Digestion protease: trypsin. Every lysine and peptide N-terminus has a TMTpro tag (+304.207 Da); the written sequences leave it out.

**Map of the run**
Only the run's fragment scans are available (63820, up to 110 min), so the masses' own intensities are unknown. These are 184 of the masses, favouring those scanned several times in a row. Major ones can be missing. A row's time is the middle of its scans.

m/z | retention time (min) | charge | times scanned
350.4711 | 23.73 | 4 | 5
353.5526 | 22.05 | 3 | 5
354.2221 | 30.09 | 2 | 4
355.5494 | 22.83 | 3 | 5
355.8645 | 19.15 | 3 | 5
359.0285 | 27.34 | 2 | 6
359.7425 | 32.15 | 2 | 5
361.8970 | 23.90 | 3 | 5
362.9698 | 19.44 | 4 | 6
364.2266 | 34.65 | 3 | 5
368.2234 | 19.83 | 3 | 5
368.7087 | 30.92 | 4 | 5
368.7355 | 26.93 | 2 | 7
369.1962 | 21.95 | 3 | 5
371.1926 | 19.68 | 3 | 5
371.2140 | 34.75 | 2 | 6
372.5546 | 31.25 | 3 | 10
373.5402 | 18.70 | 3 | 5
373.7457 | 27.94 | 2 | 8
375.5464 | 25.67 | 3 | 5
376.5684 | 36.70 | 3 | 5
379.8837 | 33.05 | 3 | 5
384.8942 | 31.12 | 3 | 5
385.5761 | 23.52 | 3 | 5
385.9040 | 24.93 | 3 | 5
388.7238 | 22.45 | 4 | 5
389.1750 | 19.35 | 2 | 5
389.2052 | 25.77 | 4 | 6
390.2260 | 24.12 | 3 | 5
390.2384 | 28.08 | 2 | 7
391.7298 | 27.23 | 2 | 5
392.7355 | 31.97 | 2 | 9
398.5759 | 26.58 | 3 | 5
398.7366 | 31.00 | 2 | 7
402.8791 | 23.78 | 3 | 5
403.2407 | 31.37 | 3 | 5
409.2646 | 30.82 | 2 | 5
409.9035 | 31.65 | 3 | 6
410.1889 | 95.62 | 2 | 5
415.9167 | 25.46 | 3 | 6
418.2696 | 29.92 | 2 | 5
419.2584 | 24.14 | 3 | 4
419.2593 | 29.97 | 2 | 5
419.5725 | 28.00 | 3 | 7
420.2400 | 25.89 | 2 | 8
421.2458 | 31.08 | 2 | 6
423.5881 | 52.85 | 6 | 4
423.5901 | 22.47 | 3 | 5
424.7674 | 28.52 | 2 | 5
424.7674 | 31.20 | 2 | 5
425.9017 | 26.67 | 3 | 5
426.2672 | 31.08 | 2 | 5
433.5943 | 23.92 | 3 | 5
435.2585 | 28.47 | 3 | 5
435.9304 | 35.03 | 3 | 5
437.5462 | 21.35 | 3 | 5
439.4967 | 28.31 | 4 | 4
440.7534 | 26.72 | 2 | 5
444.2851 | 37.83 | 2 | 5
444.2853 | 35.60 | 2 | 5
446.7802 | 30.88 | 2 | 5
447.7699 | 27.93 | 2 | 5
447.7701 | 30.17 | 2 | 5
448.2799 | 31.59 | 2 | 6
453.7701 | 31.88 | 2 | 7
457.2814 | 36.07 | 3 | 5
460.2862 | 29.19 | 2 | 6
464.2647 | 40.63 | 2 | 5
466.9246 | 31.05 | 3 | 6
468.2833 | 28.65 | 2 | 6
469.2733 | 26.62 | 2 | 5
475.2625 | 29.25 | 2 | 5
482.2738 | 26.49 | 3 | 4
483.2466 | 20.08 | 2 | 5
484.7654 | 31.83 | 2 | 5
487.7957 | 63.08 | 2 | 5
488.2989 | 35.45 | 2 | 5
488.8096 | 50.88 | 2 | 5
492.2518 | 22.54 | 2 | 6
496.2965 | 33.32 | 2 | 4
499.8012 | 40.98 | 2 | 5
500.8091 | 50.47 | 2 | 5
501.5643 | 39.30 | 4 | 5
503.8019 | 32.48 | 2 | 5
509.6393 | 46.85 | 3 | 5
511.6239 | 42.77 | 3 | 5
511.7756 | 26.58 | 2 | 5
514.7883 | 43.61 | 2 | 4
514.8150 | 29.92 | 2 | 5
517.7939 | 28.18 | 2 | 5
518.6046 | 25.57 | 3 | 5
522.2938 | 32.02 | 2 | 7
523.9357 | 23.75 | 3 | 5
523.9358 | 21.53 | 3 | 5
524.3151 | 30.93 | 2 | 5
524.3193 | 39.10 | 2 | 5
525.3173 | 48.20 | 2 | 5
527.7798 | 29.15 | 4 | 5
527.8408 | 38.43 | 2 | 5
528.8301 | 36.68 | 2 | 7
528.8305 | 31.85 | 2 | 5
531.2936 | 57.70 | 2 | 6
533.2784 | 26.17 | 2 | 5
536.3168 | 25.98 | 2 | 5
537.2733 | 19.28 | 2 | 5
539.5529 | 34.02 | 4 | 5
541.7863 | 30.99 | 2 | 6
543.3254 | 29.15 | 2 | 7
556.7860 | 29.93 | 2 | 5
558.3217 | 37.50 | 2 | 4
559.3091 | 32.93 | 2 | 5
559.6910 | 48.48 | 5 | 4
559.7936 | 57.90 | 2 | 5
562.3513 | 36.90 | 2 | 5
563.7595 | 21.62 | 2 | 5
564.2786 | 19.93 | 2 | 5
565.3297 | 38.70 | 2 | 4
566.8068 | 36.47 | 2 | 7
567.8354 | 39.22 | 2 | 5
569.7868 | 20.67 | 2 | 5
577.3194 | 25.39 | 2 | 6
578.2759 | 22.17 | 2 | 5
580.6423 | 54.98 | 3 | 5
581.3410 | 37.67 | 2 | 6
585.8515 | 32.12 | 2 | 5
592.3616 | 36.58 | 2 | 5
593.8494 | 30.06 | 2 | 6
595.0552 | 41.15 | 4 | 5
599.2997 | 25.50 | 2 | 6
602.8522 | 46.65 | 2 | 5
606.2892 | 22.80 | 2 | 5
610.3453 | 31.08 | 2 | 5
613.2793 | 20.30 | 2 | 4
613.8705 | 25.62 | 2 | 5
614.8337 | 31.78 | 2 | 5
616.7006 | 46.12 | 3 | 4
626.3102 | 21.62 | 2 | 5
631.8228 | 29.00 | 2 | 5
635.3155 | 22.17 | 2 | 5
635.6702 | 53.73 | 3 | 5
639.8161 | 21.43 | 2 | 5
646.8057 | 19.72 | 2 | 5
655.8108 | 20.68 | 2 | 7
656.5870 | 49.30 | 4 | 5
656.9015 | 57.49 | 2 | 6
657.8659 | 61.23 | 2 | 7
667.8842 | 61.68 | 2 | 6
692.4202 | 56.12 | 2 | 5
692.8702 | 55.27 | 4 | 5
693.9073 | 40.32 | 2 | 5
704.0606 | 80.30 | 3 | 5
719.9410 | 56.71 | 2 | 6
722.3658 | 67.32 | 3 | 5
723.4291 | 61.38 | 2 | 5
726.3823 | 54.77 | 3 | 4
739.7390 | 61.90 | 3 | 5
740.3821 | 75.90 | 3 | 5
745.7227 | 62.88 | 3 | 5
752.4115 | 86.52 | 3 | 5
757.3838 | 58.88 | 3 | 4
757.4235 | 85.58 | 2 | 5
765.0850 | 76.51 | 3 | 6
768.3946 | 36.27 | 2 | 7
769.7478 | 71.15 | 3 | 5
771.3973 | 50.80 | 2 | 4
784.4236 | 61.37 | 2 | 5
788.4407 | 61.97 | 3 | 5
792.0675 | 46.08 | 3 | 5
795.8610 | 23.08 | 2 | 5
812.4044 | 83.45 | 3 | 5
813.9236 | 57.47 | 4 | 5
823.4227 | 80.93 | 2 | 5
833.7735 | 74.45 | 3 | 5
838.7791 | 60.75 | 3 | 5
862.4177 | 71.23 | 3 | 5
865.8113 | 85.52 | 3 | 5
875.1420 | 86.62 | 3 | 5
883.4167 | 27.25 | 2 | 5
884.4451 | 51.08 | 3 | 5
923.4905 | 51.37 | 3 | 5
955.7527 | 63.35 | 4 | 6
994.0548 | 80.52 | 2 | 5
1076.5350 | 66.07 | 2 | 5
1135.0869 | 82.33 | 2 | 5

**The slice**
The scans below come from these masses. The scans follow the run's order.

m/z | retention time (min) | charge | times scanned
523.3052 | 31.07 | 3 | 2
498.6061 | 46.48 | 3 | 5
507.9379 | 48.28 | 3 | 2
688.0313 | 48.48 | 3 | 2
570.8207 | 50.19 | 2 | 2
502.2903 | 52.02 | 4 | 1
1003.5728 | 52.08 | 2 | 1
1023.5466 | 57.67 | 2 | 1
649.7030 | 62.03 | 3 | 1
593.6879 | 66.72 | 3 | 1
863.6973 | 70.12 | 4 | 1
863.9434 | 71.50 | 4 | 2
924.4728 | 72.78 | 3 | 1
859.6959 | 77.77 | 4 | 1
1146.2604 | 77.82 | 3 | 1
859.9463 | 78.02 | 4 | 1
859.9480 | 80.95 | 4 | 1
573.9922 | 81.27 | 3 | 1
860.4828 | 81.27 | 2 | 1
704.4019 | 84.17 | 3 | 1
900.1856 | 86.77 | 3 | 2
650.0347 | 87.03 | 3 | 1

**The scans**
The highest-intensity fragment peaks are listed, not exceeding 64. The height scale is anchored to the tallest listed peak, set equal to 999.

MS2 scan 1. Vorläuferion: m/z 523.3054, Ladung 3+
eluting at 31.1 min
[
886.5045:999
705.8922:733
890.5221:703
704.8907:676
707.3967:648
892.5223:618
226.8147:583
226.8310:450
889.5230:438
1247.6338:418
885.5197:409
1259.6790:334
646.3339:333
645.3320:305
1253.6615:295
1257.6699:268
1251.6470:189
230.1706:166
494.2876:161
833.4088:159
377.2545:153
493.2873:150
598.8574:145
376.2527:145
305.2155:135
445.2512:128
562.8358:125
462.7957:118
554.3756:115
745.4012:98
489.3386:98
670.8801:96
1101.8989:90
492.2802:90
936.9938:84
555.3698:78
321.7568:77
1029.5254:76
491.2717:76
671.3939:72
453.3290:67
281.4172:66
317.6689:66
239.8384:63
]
First choice: unknown

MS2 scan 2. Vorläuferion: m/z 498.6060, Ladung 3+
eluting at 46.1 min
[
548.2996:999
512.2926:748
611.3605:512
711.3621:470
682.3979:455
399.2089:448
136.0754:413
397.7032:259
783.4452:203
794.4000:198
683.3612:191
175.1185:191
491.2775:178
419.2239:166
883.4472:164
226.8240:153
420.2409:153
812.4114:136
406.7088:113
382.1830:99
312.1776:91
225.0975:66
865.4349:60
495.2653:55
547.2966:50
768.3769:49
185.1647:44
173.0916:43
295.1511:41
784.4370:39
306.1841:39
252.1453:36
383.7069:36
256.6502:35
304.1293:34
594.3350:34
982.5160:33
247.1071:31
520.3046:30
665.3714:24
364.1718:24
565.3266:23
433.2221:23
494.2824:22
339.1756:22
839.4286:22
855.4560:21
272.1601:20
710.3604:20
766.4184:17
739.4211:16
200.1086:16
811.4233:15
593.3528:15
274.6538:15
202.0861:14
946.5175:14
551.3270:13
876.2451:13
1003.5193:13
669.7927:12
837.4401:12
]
First choice: DAGYTAVISHR - confident
Peak assignments:
136.0754 immonium Y
173.0916 internal-TA
175.1185 y1
200.1086 y3++
225.0975 internal-SH
256.6502 y4++
272.1601 internal-TAV
295.1511 y2-NH3
306.1841 y5++
312.1776 y2
382.1830 y3-NH3
399.2089 y3
420.2409 b1
491.2775 b2
494.2824 y4-H2O
495.2653 y4-NH3
512.2926 y4
520.3046 a3
548.2996 b3
593.3528 y5-H2O
594.3350 y5-NH3
611.3605 y5
665.3714 y6-NH3
682.3979 y6
711.3621 b4
766.4184 y7-NH3
783.4452 y7
794.4000 b5-H2O
812.4114 b5
855.4560 a6
865.4349 b6-H2O
883.4472 b6
946.5175 y8
982.5160 b7

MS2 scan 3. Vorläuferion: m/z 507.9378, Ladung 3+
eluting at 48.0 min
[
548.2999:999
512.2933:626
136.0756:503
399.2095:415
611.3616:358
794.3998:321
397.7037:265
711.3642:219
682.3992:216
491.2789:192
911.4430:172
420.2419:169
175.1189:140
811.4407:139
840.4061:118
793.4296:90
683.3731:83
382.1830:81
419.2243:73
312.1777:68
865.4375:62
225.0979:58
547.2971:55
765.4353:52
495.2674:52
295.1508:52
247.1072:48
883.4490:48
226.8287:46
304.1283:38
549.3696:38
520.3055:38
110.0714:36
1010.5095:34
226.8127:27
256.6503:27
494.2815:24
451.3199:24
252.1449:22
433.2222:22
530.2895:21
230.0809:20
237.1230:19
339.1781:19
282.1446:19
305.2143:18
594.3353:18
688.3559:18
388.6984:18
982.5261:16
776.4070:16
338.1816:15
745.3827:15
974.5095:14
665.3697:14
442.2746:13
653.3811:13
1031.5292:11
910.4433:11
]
Against scan 2, this peptide measures about 28.00 Da heavier. The peaks in common include that scan's b4, y1, y2, y3, y4, y4++, y5 and y6. Moved by the same mass: that scan's b5 to 840.4061, b6 to 911.4430, b7 to 1010.5095, y7 to 811.4407, y8 to 974.5095.
First choice: DAGYT[Formyl]AVISHR - probable
Peak assignments:
110.0714 immonium H
136.0756 immonium Y
175.1189 y1
225.0979 internal-SH
256.6503 y4++
295.1508 y2-NH3
305.2143 tag ion
312.1777 y2
338.1816 internal-ISH
382.1830 y3-NH3
399.2095 y3
420.2419 b1
491.2789 b2
494.2815 y4-H2O
495.2674 y4-NH3
512.2933 y4
520.3055 a3
530.2895 b3-H2O
548.2999 b3
594.3353 y5-NH3
611.3616 y5
665.3697 y6-NH3
682.3992 y6
683.3731 a4
711.3642 b4
793.4296 y7-H2O
811.4407 y7
840.4061 b5
883.4490 a6
911.4430 b6
974.5095 y8
1010.5095 b7
1031.5292 y9

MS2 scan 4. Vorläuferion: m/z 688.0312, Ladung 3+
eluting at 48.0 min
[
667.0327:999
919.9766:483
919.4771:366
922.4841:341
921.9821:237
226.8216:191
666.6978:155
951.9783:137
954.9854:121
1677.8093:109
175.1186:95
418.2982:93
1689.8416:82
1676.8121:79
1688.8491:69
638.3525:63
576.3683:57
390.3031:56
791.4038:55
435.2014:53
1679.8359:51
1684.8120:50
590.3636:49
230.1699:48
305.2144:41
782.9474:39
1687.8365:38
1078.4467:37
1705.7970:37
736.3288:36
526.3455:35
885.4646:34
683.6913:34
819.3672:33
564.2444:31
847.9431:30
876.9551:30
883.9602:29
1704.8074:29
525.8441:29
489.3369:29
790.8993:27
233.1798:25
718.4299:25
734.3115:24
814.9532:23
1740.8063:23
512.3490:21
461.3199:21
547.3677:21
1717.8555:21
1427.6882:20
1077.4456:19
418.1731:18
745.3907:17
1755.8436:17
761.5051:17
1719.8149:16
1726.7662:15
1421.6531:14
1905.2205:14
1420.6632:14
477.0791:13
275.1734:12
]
First choice: IAKEEM[Oxidation]ATEMER - probable
Peak assignments:
175.1186 y1
305.2144 tag ion
390.3031 a1
418.1731 y3-NH3
418.2982 b1
435.2014 y3
461.3199 b3++
489.3369 b2
525.8441 b4++
526.3455 b4++ iso1
564.2444 y4
590.3636 b5++
666.6978 prec-CH4SO+++
736.3288 y6
819.3672 y7-CH4SO
1077.4456 y9-CH4SO

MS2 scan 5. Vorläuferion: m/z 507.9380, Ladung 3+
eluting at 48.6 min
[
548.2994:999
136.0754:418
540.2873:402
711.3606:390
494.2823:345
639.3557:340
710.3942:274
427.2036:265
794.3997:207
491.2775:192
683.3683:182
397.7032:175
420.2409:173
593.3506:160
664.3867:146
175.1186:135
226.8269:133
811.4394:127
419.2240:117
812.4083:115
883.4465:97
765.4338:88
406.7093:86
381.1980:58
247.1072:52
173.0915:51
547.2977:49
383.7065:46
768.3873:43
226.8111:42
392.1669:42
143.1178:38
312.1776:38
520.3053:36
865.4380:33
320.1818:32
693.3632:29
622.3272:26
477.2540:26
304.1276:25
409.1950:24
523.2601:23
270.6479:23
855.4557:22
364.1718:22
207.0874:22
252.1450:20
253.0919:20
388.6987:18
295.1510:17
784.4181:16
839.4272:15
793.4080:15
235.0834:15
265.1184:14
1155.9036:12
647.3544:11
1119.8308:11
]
Same precursor as scan 3. A modification may sit on another residue here, which would move the fragments between the two sites. Recurring here: scan 3's b1, b2, b3, b4, y1, y2 and y7.
First choice: DAGYTAVIS[Formyl]HR - probable
Peak assignments:
136.0754 immonium Y
173.0915 internal-TA
175.1186 y1
235.0834 internal-S[Formyl]H-H2O
247.1072 internal-YT-H2O
253.0919 internal-S[Formyl]H
265.1184 internal-YT
270.6479 y4++
295.1510 y2-NH3
312.1776 y2
320.1818 y5++
409.1950 y3-H2O
420.2409 b1
427.2036 y3
491.2775 b2
520.3053 a3
523.2601 y4-NH3
540.2873 y4
548.2994 b3
622.3272 y5-NH3
639.3557 y5
683.3683 a4
710.3942 y6
711.3606 b4
784.4181 a5
794.3997 b5-H2O
811.4394 y7
812.4083 b5
855.4557 a6
865.4380 b6-H2O
883.4465 b6

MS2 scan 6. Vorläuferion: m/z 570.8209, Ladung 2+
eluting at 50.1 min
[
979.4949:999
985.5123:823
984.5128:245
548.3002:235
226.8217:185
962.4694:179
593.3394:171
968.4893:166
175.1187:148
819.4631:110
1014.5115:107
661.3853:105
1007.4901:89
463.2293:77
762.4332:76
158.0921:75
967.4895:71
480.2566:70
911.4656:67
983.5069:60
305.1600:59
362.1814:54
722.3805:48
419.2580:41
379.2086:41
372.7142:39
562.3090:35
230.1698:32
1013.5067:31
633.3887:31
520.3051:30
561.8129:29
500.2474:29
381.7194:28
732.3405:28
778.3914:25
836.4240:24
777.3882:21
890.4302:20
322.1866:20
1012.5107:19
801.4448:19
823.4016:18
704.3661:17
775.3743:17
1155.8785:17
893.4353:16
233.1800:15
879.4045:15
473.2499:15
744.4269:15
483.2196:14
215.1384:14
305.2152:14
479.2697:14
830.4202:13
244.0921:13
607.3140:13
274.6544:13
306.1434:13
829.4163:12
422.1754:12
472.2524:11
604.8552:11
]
First choice: NEITGFR - confident
Peak assignments:
158.0921 y1-NH3
175.1187 y1
305.1600 y2-NH3
305.2152 tag ion
306.1434 internal-TGF
322.1866 y2
362.1814 y3-NH3
379.2086 y3
419.2580 b1
463.2293 y4-NH3
480.2566 y4
520.3051 a2
548.3002 b2
561.8129 prec-H2O++
562.3090 prec-NH3++
593.3394 y5
633.3887 a3
661.3853 b3
704.3661 y6-H2O
722.3805 y6
744.4269 b4-H2O
762.4332 b4
801.4448 b5-H2O
819.4631 b5

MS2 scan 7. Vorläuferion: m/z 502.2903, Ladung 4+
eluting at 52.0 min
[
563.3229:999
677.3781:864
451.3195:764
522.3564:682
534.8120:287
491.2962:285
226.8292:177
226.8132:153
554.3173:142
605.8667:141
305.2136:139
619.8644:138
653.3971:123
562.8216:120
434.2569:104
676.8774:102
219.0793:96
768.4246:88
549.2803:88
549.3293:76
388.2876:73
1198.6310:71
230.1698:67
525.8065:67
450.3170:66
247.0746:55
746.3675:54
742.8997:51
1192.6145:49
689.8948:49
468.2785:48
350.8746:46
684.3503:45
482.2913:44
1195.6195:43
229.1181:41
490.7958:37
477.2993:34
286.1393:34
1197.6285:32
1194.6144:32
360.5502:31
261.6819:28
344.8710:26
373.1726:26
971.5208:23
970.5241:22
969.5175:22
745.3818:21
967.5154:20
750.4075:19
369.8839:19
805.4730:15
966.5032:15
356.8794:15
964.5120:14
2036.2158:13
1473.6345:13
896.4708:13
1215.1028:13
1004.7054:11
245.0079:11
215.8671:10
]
First choice: EDKSGIDMAK - confident
Peak assignments:
219.0793 internal-DM-CO
229.1181 internal-ID
247.0746 internal-DM
261.6819 y2++
286.1393 internal-GID
305.2136 tag ion
373.1726 internal-SGID
434.2569 b1
451.3195 y1
482.2913 b3-H2O++
491.2962 b3++
522.3564 y2
525.8065 b4-H2O++
534.8120 b4++
549.2803 b2
554.3173 b5-H2O++
563.3229 b5++
619.8644 b6++
653.3971 y3
677.3781 b7++
742.8997 b8++
750.4075 y4-H2O
768.4246 y4

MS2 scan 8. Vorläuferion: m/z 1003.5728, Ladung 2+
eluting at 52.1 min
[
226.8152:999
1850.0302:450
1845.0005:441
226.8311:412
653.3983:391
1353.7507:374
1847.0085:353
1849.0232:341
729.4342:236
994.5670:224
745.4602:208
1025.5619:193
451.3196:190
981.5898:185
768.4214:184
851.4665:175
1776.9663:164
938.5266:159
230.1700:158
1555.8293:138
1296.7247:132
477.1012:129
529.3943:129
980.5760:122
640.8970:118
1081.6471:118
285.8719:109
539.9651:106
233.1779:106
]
The same neutral mass as scan 7, in a different charge state and at about the same time. Recurring here: that scan's y1, y3 and y4.
First choice: EDKSGIDMAK - confident
Peak assignments:
451.3196 y1
653.3983 y3
729.4342 y8++
768.4214 y4
938.5266 y6
981.5898 b3
994.5670 prec-H2O++
1025.5619 y7
1353.7507 b7
1555.8293 b9

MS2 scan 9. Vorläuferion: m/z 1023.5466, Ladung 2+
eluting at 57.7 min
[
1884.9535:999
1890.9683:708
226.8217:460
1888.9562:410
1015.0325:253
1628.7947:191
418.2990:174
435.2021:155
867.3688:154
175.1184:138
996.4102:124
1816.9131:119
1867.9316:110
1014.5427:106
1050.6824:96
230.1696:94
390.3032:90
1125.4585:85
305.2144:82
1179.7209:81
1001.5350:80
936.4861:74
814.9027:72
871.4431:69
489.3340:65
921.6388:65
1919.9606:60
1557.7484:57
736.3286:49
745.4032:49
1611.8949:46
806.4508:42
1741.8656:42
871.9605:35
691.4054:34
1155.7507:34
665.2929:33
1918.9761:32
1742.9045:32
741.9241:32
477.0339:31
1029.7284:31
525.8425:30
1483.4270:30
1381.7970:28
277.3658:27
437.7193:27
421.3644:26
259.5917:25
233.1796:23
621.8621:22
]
Compared with scan 4, this peptide measures about 15.99 Da lighter. The peaks in common include scan 4's b1, b2, y1, y3 and y6.
First choice: IAKEEMATEMER - confident
Peak assignments:
175.1184 y1
305.2144 tag ion
390.3032 a1
418.2990 b1
435.2021 y3
489.3340 b2
665.2929 y5
691.4054 b7++
736.3286 y6
741.9241 b8++
806.4508 b9++
814.9027 y11++
867.3688 y7
871.9605 b10++
921.6388 b3
936.4861 b11++
996.4102 y8
1014.5427 prec-H2O++
1015.0325 prec-NH3++
1050.6824 b4
1125.4585 y9
1179.7209 b5
1381.7970 b7
1557.7484 y10
1611.8949 b9
1628.7947 y11
1742.9045 b10

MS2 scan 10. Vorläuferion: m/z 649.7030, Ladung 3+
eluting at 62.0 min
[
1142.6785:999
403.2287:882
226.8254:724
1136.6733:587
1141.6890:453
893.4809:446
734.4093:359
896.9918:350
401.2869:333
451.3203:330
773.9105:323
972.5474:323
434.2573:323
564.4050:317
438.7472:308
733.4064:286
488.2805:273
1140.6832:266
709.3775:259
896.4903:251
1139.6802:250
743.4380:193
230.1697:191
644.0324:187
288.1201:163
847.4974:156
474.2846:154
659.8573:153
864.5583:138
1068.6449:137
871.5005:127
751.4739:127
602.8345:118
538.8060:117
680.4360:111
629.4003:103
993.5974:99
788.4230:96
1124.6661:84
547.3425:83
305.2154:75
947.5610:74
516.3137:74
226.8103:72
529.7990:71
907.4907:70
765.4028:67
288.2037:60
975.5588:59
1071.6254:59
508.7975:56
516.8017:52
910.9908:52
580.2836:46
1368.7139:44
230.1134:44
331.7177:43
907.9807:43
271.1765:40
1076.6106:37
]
First choice: LQSDQVLETANRLR - probable
Peak assignments:
271.1765 y2-NH3
288.2037 y2
305.2154 tag ion
644.0324 prec-NH3+++
765.4028 y13++
972.5474 y8
975.5588 b6
1071.6254 y9

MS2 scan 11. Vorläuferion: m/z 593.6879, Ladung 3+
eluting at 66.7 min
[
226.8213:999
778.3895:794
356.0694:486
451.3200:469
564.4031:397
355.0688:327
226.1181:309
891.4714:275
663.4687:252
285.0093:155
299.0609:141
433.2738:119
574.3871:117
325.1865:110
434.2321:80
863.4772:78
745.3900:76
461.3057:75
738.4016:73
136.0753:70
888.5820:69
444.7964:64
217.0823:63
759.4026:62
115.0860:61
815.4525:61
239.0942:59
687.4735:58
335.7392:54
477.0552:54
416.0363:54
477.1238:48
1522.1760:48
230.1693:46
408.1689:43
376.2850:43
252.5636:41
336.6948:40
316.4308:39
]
First choice: QTEDIPQVLK - confident
Peak assignments:
325.1865 internal-PQV
433.2738 b1
444.7964 y5++
451.3200 y1
564.4031 y2
663.4687 y3
778.3895 b4
863.4772 a5
888.5820 y5
891.4714 b5

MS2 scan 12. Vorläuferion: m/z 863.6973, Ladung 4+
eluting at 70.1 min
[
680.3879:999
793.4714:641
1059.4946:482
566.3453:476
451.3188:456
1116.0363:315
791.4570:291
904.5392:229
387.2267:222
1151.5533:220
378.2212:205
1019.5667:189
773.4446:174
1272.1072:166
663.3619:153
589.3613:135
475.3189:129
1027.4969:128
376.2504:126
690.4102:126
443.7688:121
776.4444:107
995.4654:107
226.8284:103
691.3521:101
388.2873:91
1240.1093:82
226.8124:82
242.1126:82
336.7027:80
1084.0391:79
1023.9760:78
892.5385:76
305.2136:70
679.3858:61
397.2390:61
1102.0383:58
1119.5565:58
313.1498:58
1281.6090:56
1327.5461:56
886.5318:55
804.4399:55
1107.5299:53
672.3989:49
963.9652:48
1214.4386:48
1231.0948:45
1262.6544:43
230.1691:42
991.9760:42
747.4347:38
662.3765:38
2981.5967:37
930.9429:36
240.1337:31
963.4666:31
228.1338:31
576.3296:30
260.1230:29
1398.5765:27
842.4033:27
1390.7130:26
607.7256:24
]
First choice: AVNTTLNGGEQWM[Oxidation]HEGAIATGTVINDK - probable
Peak assignments:
228.1338 internal-LN
242.1126 internal-TGT-H2O
260.1230 internal-TGT
305.2136 tag ion
376.2504 b1
397.2390 y4++
451.3188 y1
475.3189 b2
566.3453 y2
576.3296 y8++
589.3613 b3
662.3765 y3-H2O
663.3619 y3-NH3
672.3989 b4-H2O
680.3879 y3
690.4102 b4
773.4446 b5-H2O
776.4444 y4-NH3
791.4570 b5
793.4714 y4
886.5318 b6-H2O
892.5385 y5
904.5392 b6
1272.1072 b22-NH3++

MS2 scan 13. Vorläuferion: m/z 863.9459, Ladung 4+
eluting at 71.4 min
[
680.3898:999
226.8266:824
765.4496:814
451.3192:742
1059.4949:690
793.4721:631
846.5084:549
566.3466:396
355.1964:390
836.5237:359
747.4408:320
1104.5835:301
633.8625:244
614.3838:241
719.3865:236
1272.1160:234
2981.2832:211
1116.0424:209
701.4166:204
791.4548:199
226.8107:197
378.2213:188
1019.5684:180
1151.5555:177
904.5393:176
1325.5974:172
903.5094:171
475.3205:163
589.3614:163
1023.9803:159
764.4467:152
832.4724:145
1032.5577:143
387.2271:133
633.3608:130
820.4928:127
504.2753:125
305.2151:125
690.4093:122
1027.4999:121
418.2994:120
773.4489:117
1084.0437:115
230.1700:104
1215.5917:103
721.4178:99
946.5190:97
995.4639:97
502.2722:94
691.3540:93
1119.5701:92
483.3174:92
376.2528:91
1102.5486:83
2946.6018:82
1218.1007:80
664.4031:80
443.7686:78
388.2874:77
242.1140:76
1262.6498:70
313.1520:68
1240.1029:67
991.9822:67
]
Against scan 12, this peptide measures about 0.99 Da heavier. The peaks in common include scan 12's b3, b4, b5, b6, y1, y2, y3 and y4.
First choice: AVNTTLN[Deamidated]GGEQWM[Oxidation]HEGAIATGTVINDK - possible / AVNTTLN[Deamidated]GGEQW[Oxidation]MHEGAIATGTVINDK - unlikely / AVNTTLN[Deamidated]GGEQWMH[Oxidation]EGAIATGTVINDK - unlikely
Too few site-determining ions to place the modification firmly.
Peak assignments for the leading candidate:
305.2151 tag ion
376.2528 b1
451.3192 y1
475.3205 b2
566.3466 y2
589.3614 b3
680.3898 y3
690.4093 b4
773.4489 b5-H2O
791.4548 b5
793.4721 y4
904.5393 b6
995.4639 b15++
1019.5684 b7
1023.9803 b16++
1059.4949 b17++
1116.0424 b18++
1151.5555 b19++
1262.6498 b10
1272.1160 b22-H2O++

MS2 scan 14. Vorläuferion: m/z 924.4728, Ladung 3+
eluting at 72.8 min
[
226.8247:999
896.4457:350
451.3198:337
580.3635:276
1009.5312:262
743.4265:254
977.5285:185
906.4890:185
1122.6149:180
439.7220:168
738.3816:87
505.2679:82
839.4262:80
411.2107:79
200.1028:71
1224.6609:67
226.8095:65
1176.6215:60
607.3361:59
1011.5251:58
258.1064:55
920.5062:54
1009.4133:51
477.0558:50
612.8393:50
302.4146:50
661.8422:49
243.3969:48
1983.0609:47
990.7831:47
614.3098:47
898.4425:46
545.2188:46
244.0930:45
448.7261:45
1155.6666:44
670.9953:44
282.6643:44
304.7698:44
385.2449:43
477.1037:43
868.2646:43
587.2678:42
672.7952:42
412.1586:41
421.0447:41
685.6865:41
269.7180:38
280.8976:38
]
First choice: TNSMTGIITDQEAQAYYEK - confident
Peak assignments:
200.1028 internal-AQ
244.0930 internal-DQ
258.1064 internal-QE
385.2449 internal-TGII
451.3198 y1
580.3635 y2
607.3361 b3
738.3816 b4
743.4265 y3
839.4262 b5
896.4457 b6
906.4890 y4
977.5285 y5
1009.5312 b7
1122.6149 b8
1176.6215 y7

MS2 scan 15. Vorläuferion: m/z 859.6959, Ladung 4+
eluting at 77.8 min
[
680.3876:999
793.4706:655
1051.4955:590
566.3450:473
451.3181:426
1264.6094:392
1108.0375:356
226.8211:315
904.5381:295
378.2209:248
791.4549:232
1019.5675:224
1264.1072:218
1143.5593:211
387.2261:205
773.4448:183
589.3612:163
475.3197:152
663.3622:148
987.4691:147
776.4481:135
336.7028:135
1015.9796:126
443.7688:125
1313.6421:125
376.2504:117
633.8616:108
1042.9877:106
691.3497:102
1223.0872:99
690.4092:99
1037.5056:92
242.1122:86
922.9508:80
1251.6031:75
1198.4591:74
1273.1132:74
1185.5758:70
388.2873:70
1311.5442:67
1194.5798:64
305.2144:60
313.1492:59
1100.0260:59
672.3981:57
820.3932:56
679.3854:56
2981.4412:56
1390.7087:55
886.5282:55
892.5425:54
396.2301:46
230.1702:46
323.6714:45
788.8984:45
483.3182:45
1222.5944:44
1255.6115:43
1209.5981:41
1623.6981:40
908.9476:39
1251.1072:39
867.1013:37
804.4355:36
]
Against scan 12, the neutral mass is about 16.01 Da lighter. The peaks in common include scan 12's b4, b5, b6, y1, y2, y3, y4 and y5.
First choice: AVNTTLNGGEQWMHEGAIATGTVINDK - probable
Peak assignments:
305.2144 tag ion
376.2504 b1
451.3181 y1
475.3197 b2
566.3450 y2
589.3612 b3
663.3622 y3-NH3
672.3981 b4-H2O
680.3876 y3
690.4092 b4
773.4448 b5-H2O
776.4481 y4-NH3
791.4549 b5
793.4706 y4
886.5282 b6-H2O
892.5425 y5
904.5381 b6
1209.5981 y20++
1264.1072 b22-NH3++
1264.6094 b22-NH3++ iso1
1313.6421 b23-NH3++

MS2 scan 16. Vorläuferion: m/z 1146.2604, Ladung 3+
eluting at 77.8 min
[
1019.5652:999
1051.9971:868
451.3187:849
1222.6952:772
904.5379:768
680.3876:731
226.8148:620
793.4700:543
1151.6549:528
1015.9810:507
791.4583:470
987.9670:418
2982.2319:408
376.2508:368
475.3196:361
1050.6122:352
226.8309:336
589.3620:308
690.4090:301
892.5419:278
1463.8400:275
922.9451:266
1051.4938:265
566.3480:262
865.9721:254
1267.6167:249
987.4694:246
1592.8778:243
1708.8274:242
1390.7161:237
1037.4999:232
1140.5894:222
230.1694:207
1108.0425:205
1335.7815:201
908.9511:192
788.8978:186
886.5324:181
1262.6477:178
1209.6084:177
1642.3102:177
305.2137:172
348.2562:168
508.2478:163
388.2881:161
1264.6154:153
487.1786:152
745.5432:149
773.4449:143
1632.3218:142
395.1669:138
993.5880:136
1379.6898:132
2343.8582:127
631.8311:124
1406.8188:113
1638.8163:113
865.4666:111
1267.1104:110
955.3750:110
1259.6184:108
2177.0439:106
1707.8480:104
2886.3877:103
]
Compared with scan 15, this peptide measures about 1.00 Da heavier. Recurring here: scan 15's b5, b6, y1, y2, y3, y4, y5 and y20++.
First choice: AVNTTLN[Deamidated]GGEQWMHEGAIATGTVINDK - confident
Peak assignments:
305.2137 tag ion
348.2562 a1
376.2508 b1
395.1669 internal-HEGA
451.3187 y1
475.3196 b2
566.3480 y2
589.3620 b3
680.3876 y3
690.4090 b4
773.4449 b5-H2O
791.4583 b5
793.4700 y4
865.4666 y14++
886.5324 b6-H2O
892.5419 y5
904.5379 b6
922.9451 b14++
987.4694 b15++
987.9670 b15++ iso1
993.5880 y6
1015.9810 b16++
1019.5652 b7
1050.6122 y7
1051.4938 b17++
1108.0425 b18++
1140.5894 prec-NH3+++
1151.6549 y8
1209.6084 y20++
1222.6952 y9
1262.6477 b10
1264.6154 b22-NH3++
1267.1104 y21++
1267.6167 y21++ iso1
1335.7815 y10
1390.7161 b11
1406.8188 y11
1463.8400 y12
1592.8778 y13
1707.8480 b13

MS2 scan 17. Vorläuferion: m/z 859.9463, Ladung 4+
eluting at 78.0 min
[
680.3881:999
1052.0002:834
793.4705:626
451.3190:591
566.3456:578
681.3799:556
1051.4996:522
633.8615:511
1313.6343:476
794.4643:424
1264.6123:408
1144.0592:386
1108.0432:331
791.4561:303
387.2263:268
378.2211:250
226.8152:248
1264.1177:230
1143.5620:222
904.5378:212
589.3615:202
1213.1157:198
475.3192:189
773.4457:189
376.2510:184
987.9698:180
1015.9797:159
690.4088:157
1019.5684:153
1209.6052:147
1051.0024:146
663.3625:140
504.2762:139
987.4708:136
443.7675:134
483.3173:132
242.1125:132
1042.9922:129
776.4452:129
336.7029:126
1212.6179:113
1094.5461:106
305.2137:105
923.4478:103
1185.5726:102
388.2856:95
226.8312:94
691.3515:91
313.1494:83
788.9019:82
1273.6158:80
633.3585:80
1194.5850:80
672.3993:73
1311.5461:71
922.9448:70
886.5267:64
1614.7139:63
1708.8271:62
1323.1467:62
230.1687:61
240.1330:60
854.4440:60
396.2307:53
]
The same neutral mass as scan 16, at another charge and at about the same time. Shared peaks include that scan's b16++, b17++, b18++, y1, y2, y3, y4 and y20++.
First choice: AVNTTLN[Deamidated]GGEQWMHEGAIATGTVINDK - confident
Peak assignments:
305.2137 tag ion
376.2510 b1
451.3190 y1
475.3192 b2
566.3456 y2
589.3615 b3
663.3625 y3-NH3
672.3993 b4-H2O
680.3881 y3
690.4088 b4
773.4457 b5-H2O
776.4452 y4-NH3
791.4561 b5
793.4705 y4
886.5267 b6-H2O
904.5378 b6
922.9448 b14++
923.4478 b14++ iso1
987.4708 b15++
987.9698 b15++ iso1
1015.9797 b16++
1019.5684 b7
1042.9922 b17-NH3++
1051.4996 b17++
1052.0002 b17++ iso1
1108.0432 b18++
1143.5620 b19++
1144.0592 y18-NH3++
1185.5726 b20-NH3++
1209.6052 y20++
1264.1177 b22-H2O++
1264.6123 b22-NH3++
1313.6343 b23-H2O++

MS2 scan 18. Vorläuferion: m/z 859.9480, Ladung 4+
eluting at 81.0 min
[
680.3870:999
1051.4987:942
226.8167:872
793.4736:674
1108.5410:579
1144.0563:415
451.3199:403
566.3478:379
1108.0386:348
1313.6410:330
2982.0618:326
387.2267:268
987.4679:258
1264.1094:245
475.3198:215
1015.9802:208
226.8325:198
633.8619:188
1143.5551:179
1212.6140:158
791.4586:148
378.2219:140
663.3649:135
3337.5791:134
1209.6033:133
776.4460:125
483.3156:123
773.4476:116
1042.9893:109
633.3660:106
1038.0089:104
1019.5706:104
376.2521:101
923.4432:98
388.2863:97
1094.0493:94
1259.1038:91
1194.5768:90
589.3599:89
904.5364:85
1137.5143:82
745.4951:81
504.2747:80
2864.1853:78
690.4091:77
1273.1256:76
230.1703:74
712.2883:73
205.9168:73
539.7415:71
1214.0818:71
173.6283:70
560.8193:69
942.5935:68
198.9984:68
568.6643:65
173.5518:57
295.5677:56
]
Same neutral mass as scan 16, in a different charge state, but 3 min later. Recurring here: that scan's b16++, b17++, b18++, y1, y2, y3, y4 and y20++.
First choice: AVNTTLN[Deamidated]GGEQWMHEGAIATGTVINDK - confident
Peak assignments:
376.2521 b1
451.3199 y1
475.3198 b2
566.3478 y2
589.3599 b3
663.3649 y3-NH3
680.3870 y3
690.4091 b4
773.4476 b5-H2O
776.4460 y4-NH3
791.4586 b5
793.4736 y4
904.5364 b6
987.4679 b15++
1015.9802 b16++
1019.5706 b7
1042.9893 b17-NH3++
1051.4987 b17++
1108.0386 b18++
1108.5410 b18++ iso1
1143.5551 b19++
1144.0563 y18-NH3++
1209.6033 y20++
1214.0818 b21-NH3++
1264.1094 b22-H2O++
1273.1256 b22++
1313.6410 b23-H2O++

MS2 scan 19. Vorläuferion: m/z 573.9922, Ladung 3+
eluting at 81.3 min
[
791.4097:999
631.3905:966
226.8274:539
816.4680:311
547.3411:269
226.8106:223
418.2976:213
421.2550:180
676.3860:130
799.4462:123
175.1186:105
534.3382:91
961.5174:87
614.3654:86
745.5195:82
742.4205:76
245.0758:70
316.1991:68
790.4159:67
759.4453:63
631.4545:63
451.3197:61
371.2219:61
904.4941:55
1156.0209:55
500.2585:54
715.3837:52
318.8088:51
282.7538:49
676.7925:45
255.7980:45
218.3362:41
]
First choice: LEEDLGQPLFVR - confident
Peak assignments:
175.1186 y1
245.0758 internal-ED
316.1991 y5++
418.2976 b1
421.2550 y3
534.3382 y4
547.3411 b2
614.3654 y5-NH3
631.3905 y5
676.3860 b3
742.4205 y6-NH3
759.4453 y6
791.4097 b4
799.4462 y7-NH3
816.4680 y7
904.4941 b5
961.5174 b6

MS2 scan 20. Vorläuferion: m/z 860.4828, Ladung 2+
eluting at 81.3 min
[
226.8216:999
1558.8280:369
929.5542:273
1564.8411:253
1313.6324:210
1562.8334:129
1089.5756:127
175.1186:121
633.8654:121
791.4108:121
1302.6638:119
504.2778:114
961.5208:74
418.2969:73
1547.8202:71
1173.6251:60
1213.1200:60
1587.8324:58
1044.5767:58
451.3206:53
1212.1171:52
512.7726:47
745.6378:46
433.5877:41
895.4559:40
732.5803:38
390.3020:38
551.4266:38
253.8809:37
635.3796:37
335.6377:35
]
The same neutral mass as scan 19, at another charge and at about the same time. Shared peaks include that scan's b1, b4, b6 and y1.
First choice: LEEDLGQPLFVR - confident
Peak assignments:
175.1186 y1
390.3020 a1
418.2969 b1
791.4108 b4
929.5542 y8
961.5208 b6
1044.5767 y9
1089.5756 b7
1173.6251 y10
1302.6638 y11

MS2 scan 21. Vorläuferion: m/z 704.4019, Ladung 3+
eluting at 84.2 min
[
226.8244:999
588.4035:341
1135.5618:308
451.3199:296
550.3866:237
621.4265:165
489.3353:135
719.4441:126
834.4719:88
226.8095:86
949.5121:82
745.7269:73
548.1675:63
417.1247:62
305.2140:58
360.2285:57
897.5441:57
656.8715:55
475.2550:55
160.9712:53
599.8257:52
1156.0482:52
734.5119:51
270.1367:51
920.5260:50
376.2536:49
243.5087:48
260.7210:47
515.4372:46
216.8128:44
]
First choice: AIVMDDADLELAVK - confident
Peak assignments:
305.2140 tag ion
376.2536 b1
417.1247 internal-DDAD
451.3199 y1
489.3353 b2
550.3866 y2
588.4035 b3
621.4265 y3
719.4441 b4
734.5119 y4
834.4719 b5
1135.5618 b8

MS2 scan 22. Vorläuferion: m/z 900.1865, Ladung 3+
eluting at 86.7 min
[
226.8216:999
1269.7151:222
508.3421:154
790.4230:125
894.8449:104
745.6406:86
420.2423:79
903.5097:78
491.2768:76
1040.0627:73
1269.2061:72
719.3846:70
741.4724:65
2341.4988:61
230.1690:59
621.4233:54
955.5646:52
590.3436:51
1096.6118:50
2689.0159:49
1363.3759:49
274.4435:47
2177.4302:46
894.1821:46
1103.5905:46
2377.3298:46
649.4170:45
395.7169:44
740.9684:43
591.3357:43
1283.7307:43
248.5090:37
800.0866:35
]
First choice: DAVEALAEDALNKEIGK - confident
Peak assignments:
420.2423 b1
491.2768 b2
508.3421 y2
590.3436 b3
621.4233 y3
719.3846 b4
740.9684 y8++
741.4724 y8++ iso1
790.4230 b5
894.1821 prec-H2O+++
903.5097 b6
1103.5905 b8

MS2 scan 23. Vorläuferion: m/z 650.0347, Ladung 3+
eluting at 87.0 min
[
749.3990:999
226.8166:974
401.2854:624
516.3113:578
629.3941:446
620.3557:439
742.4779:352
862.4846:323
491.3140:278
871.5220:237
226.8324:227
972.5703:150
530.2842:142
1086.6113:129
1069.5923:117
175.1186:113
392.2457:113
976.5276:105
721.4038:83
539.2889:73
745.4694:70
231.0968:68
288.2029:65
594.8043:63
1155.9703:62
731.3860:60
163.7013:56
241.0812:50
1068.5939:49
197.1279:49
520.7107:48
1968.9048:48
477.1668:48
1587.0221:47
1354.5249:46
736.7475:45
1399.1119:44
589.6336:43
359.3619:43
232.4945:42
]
First choice: SVEELNTELLN[Deamidated]LLR - confident
Peak assignments:
175.1186 y1
231.0968 internal-TE
288.2029 y2
392.2457 b1
401.2854 y3
491.3140 b2
516.3113 y4
620.3557 b3
629.3941 y5
721.4038 a4
731.3860 b4-H2O
742.4779 y6
749.3990 b4
862.4846 b5
871.5220 y7
972.5703 y8
976.5276 b6
1068.5939 y9-H2O
1069.5923 y9-NH3
1086.6113 y9

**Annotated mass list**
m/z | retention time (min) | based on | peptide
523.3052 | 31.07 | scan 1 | no label
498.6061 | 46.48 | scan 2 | DAGYTAVISHR
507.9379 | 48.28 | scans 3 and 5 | DAGYT[Formyl]AVISHR
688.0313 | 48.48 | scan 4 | IAKEEM[Oxidation]ATEMER
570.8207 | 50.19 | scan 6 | NEITGFR
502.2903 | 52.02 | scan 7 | EDKSGIDMAK
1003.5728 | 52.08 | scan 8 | EDKSGIDMAK
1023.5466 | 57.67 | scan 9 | IAKEEMATEMER
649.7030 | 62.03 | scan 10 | LQSDQVLETANRLR
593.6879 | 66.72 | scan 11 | QTEDIPQVLK
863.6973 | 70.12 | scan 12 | AVNTTLNGGEQWM[Oxidation]HEGAIATGTVINDK
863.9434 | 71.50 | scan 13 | AVNTTLN[Deamidated]GGEQWM[Oxidation]HEGAIATGTVINDK (site uncertain)
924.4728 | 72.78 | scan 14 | TNSMTGIITDQEAQAYYEK
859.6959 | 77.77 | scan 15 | AVNTTLNGGEQWMHEGAIATGTVINDK
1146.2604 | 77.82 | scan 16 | AVNTTLN[Deamidated]GGEQWMHEGAIATGTVINDK
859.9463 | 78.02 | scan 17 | AVNTTLN[Deamidated]GGEQWMHEGAIATGTVINDK
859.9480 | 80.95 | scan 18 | AVNTTLN[Deamidated]GGEQWMHEGAIATGTVINDK
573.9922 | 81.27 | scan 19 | LEEDLGQPLFVR
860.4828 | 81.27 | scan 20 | LEEDLGQPLFVR
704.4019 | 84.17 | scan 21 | AIVMDDADLELAVK
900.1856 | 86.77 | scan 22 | DAVEALAEDALNKEIGK
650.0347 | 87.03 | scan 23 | SVEELNTELLN[Deamidated]LLR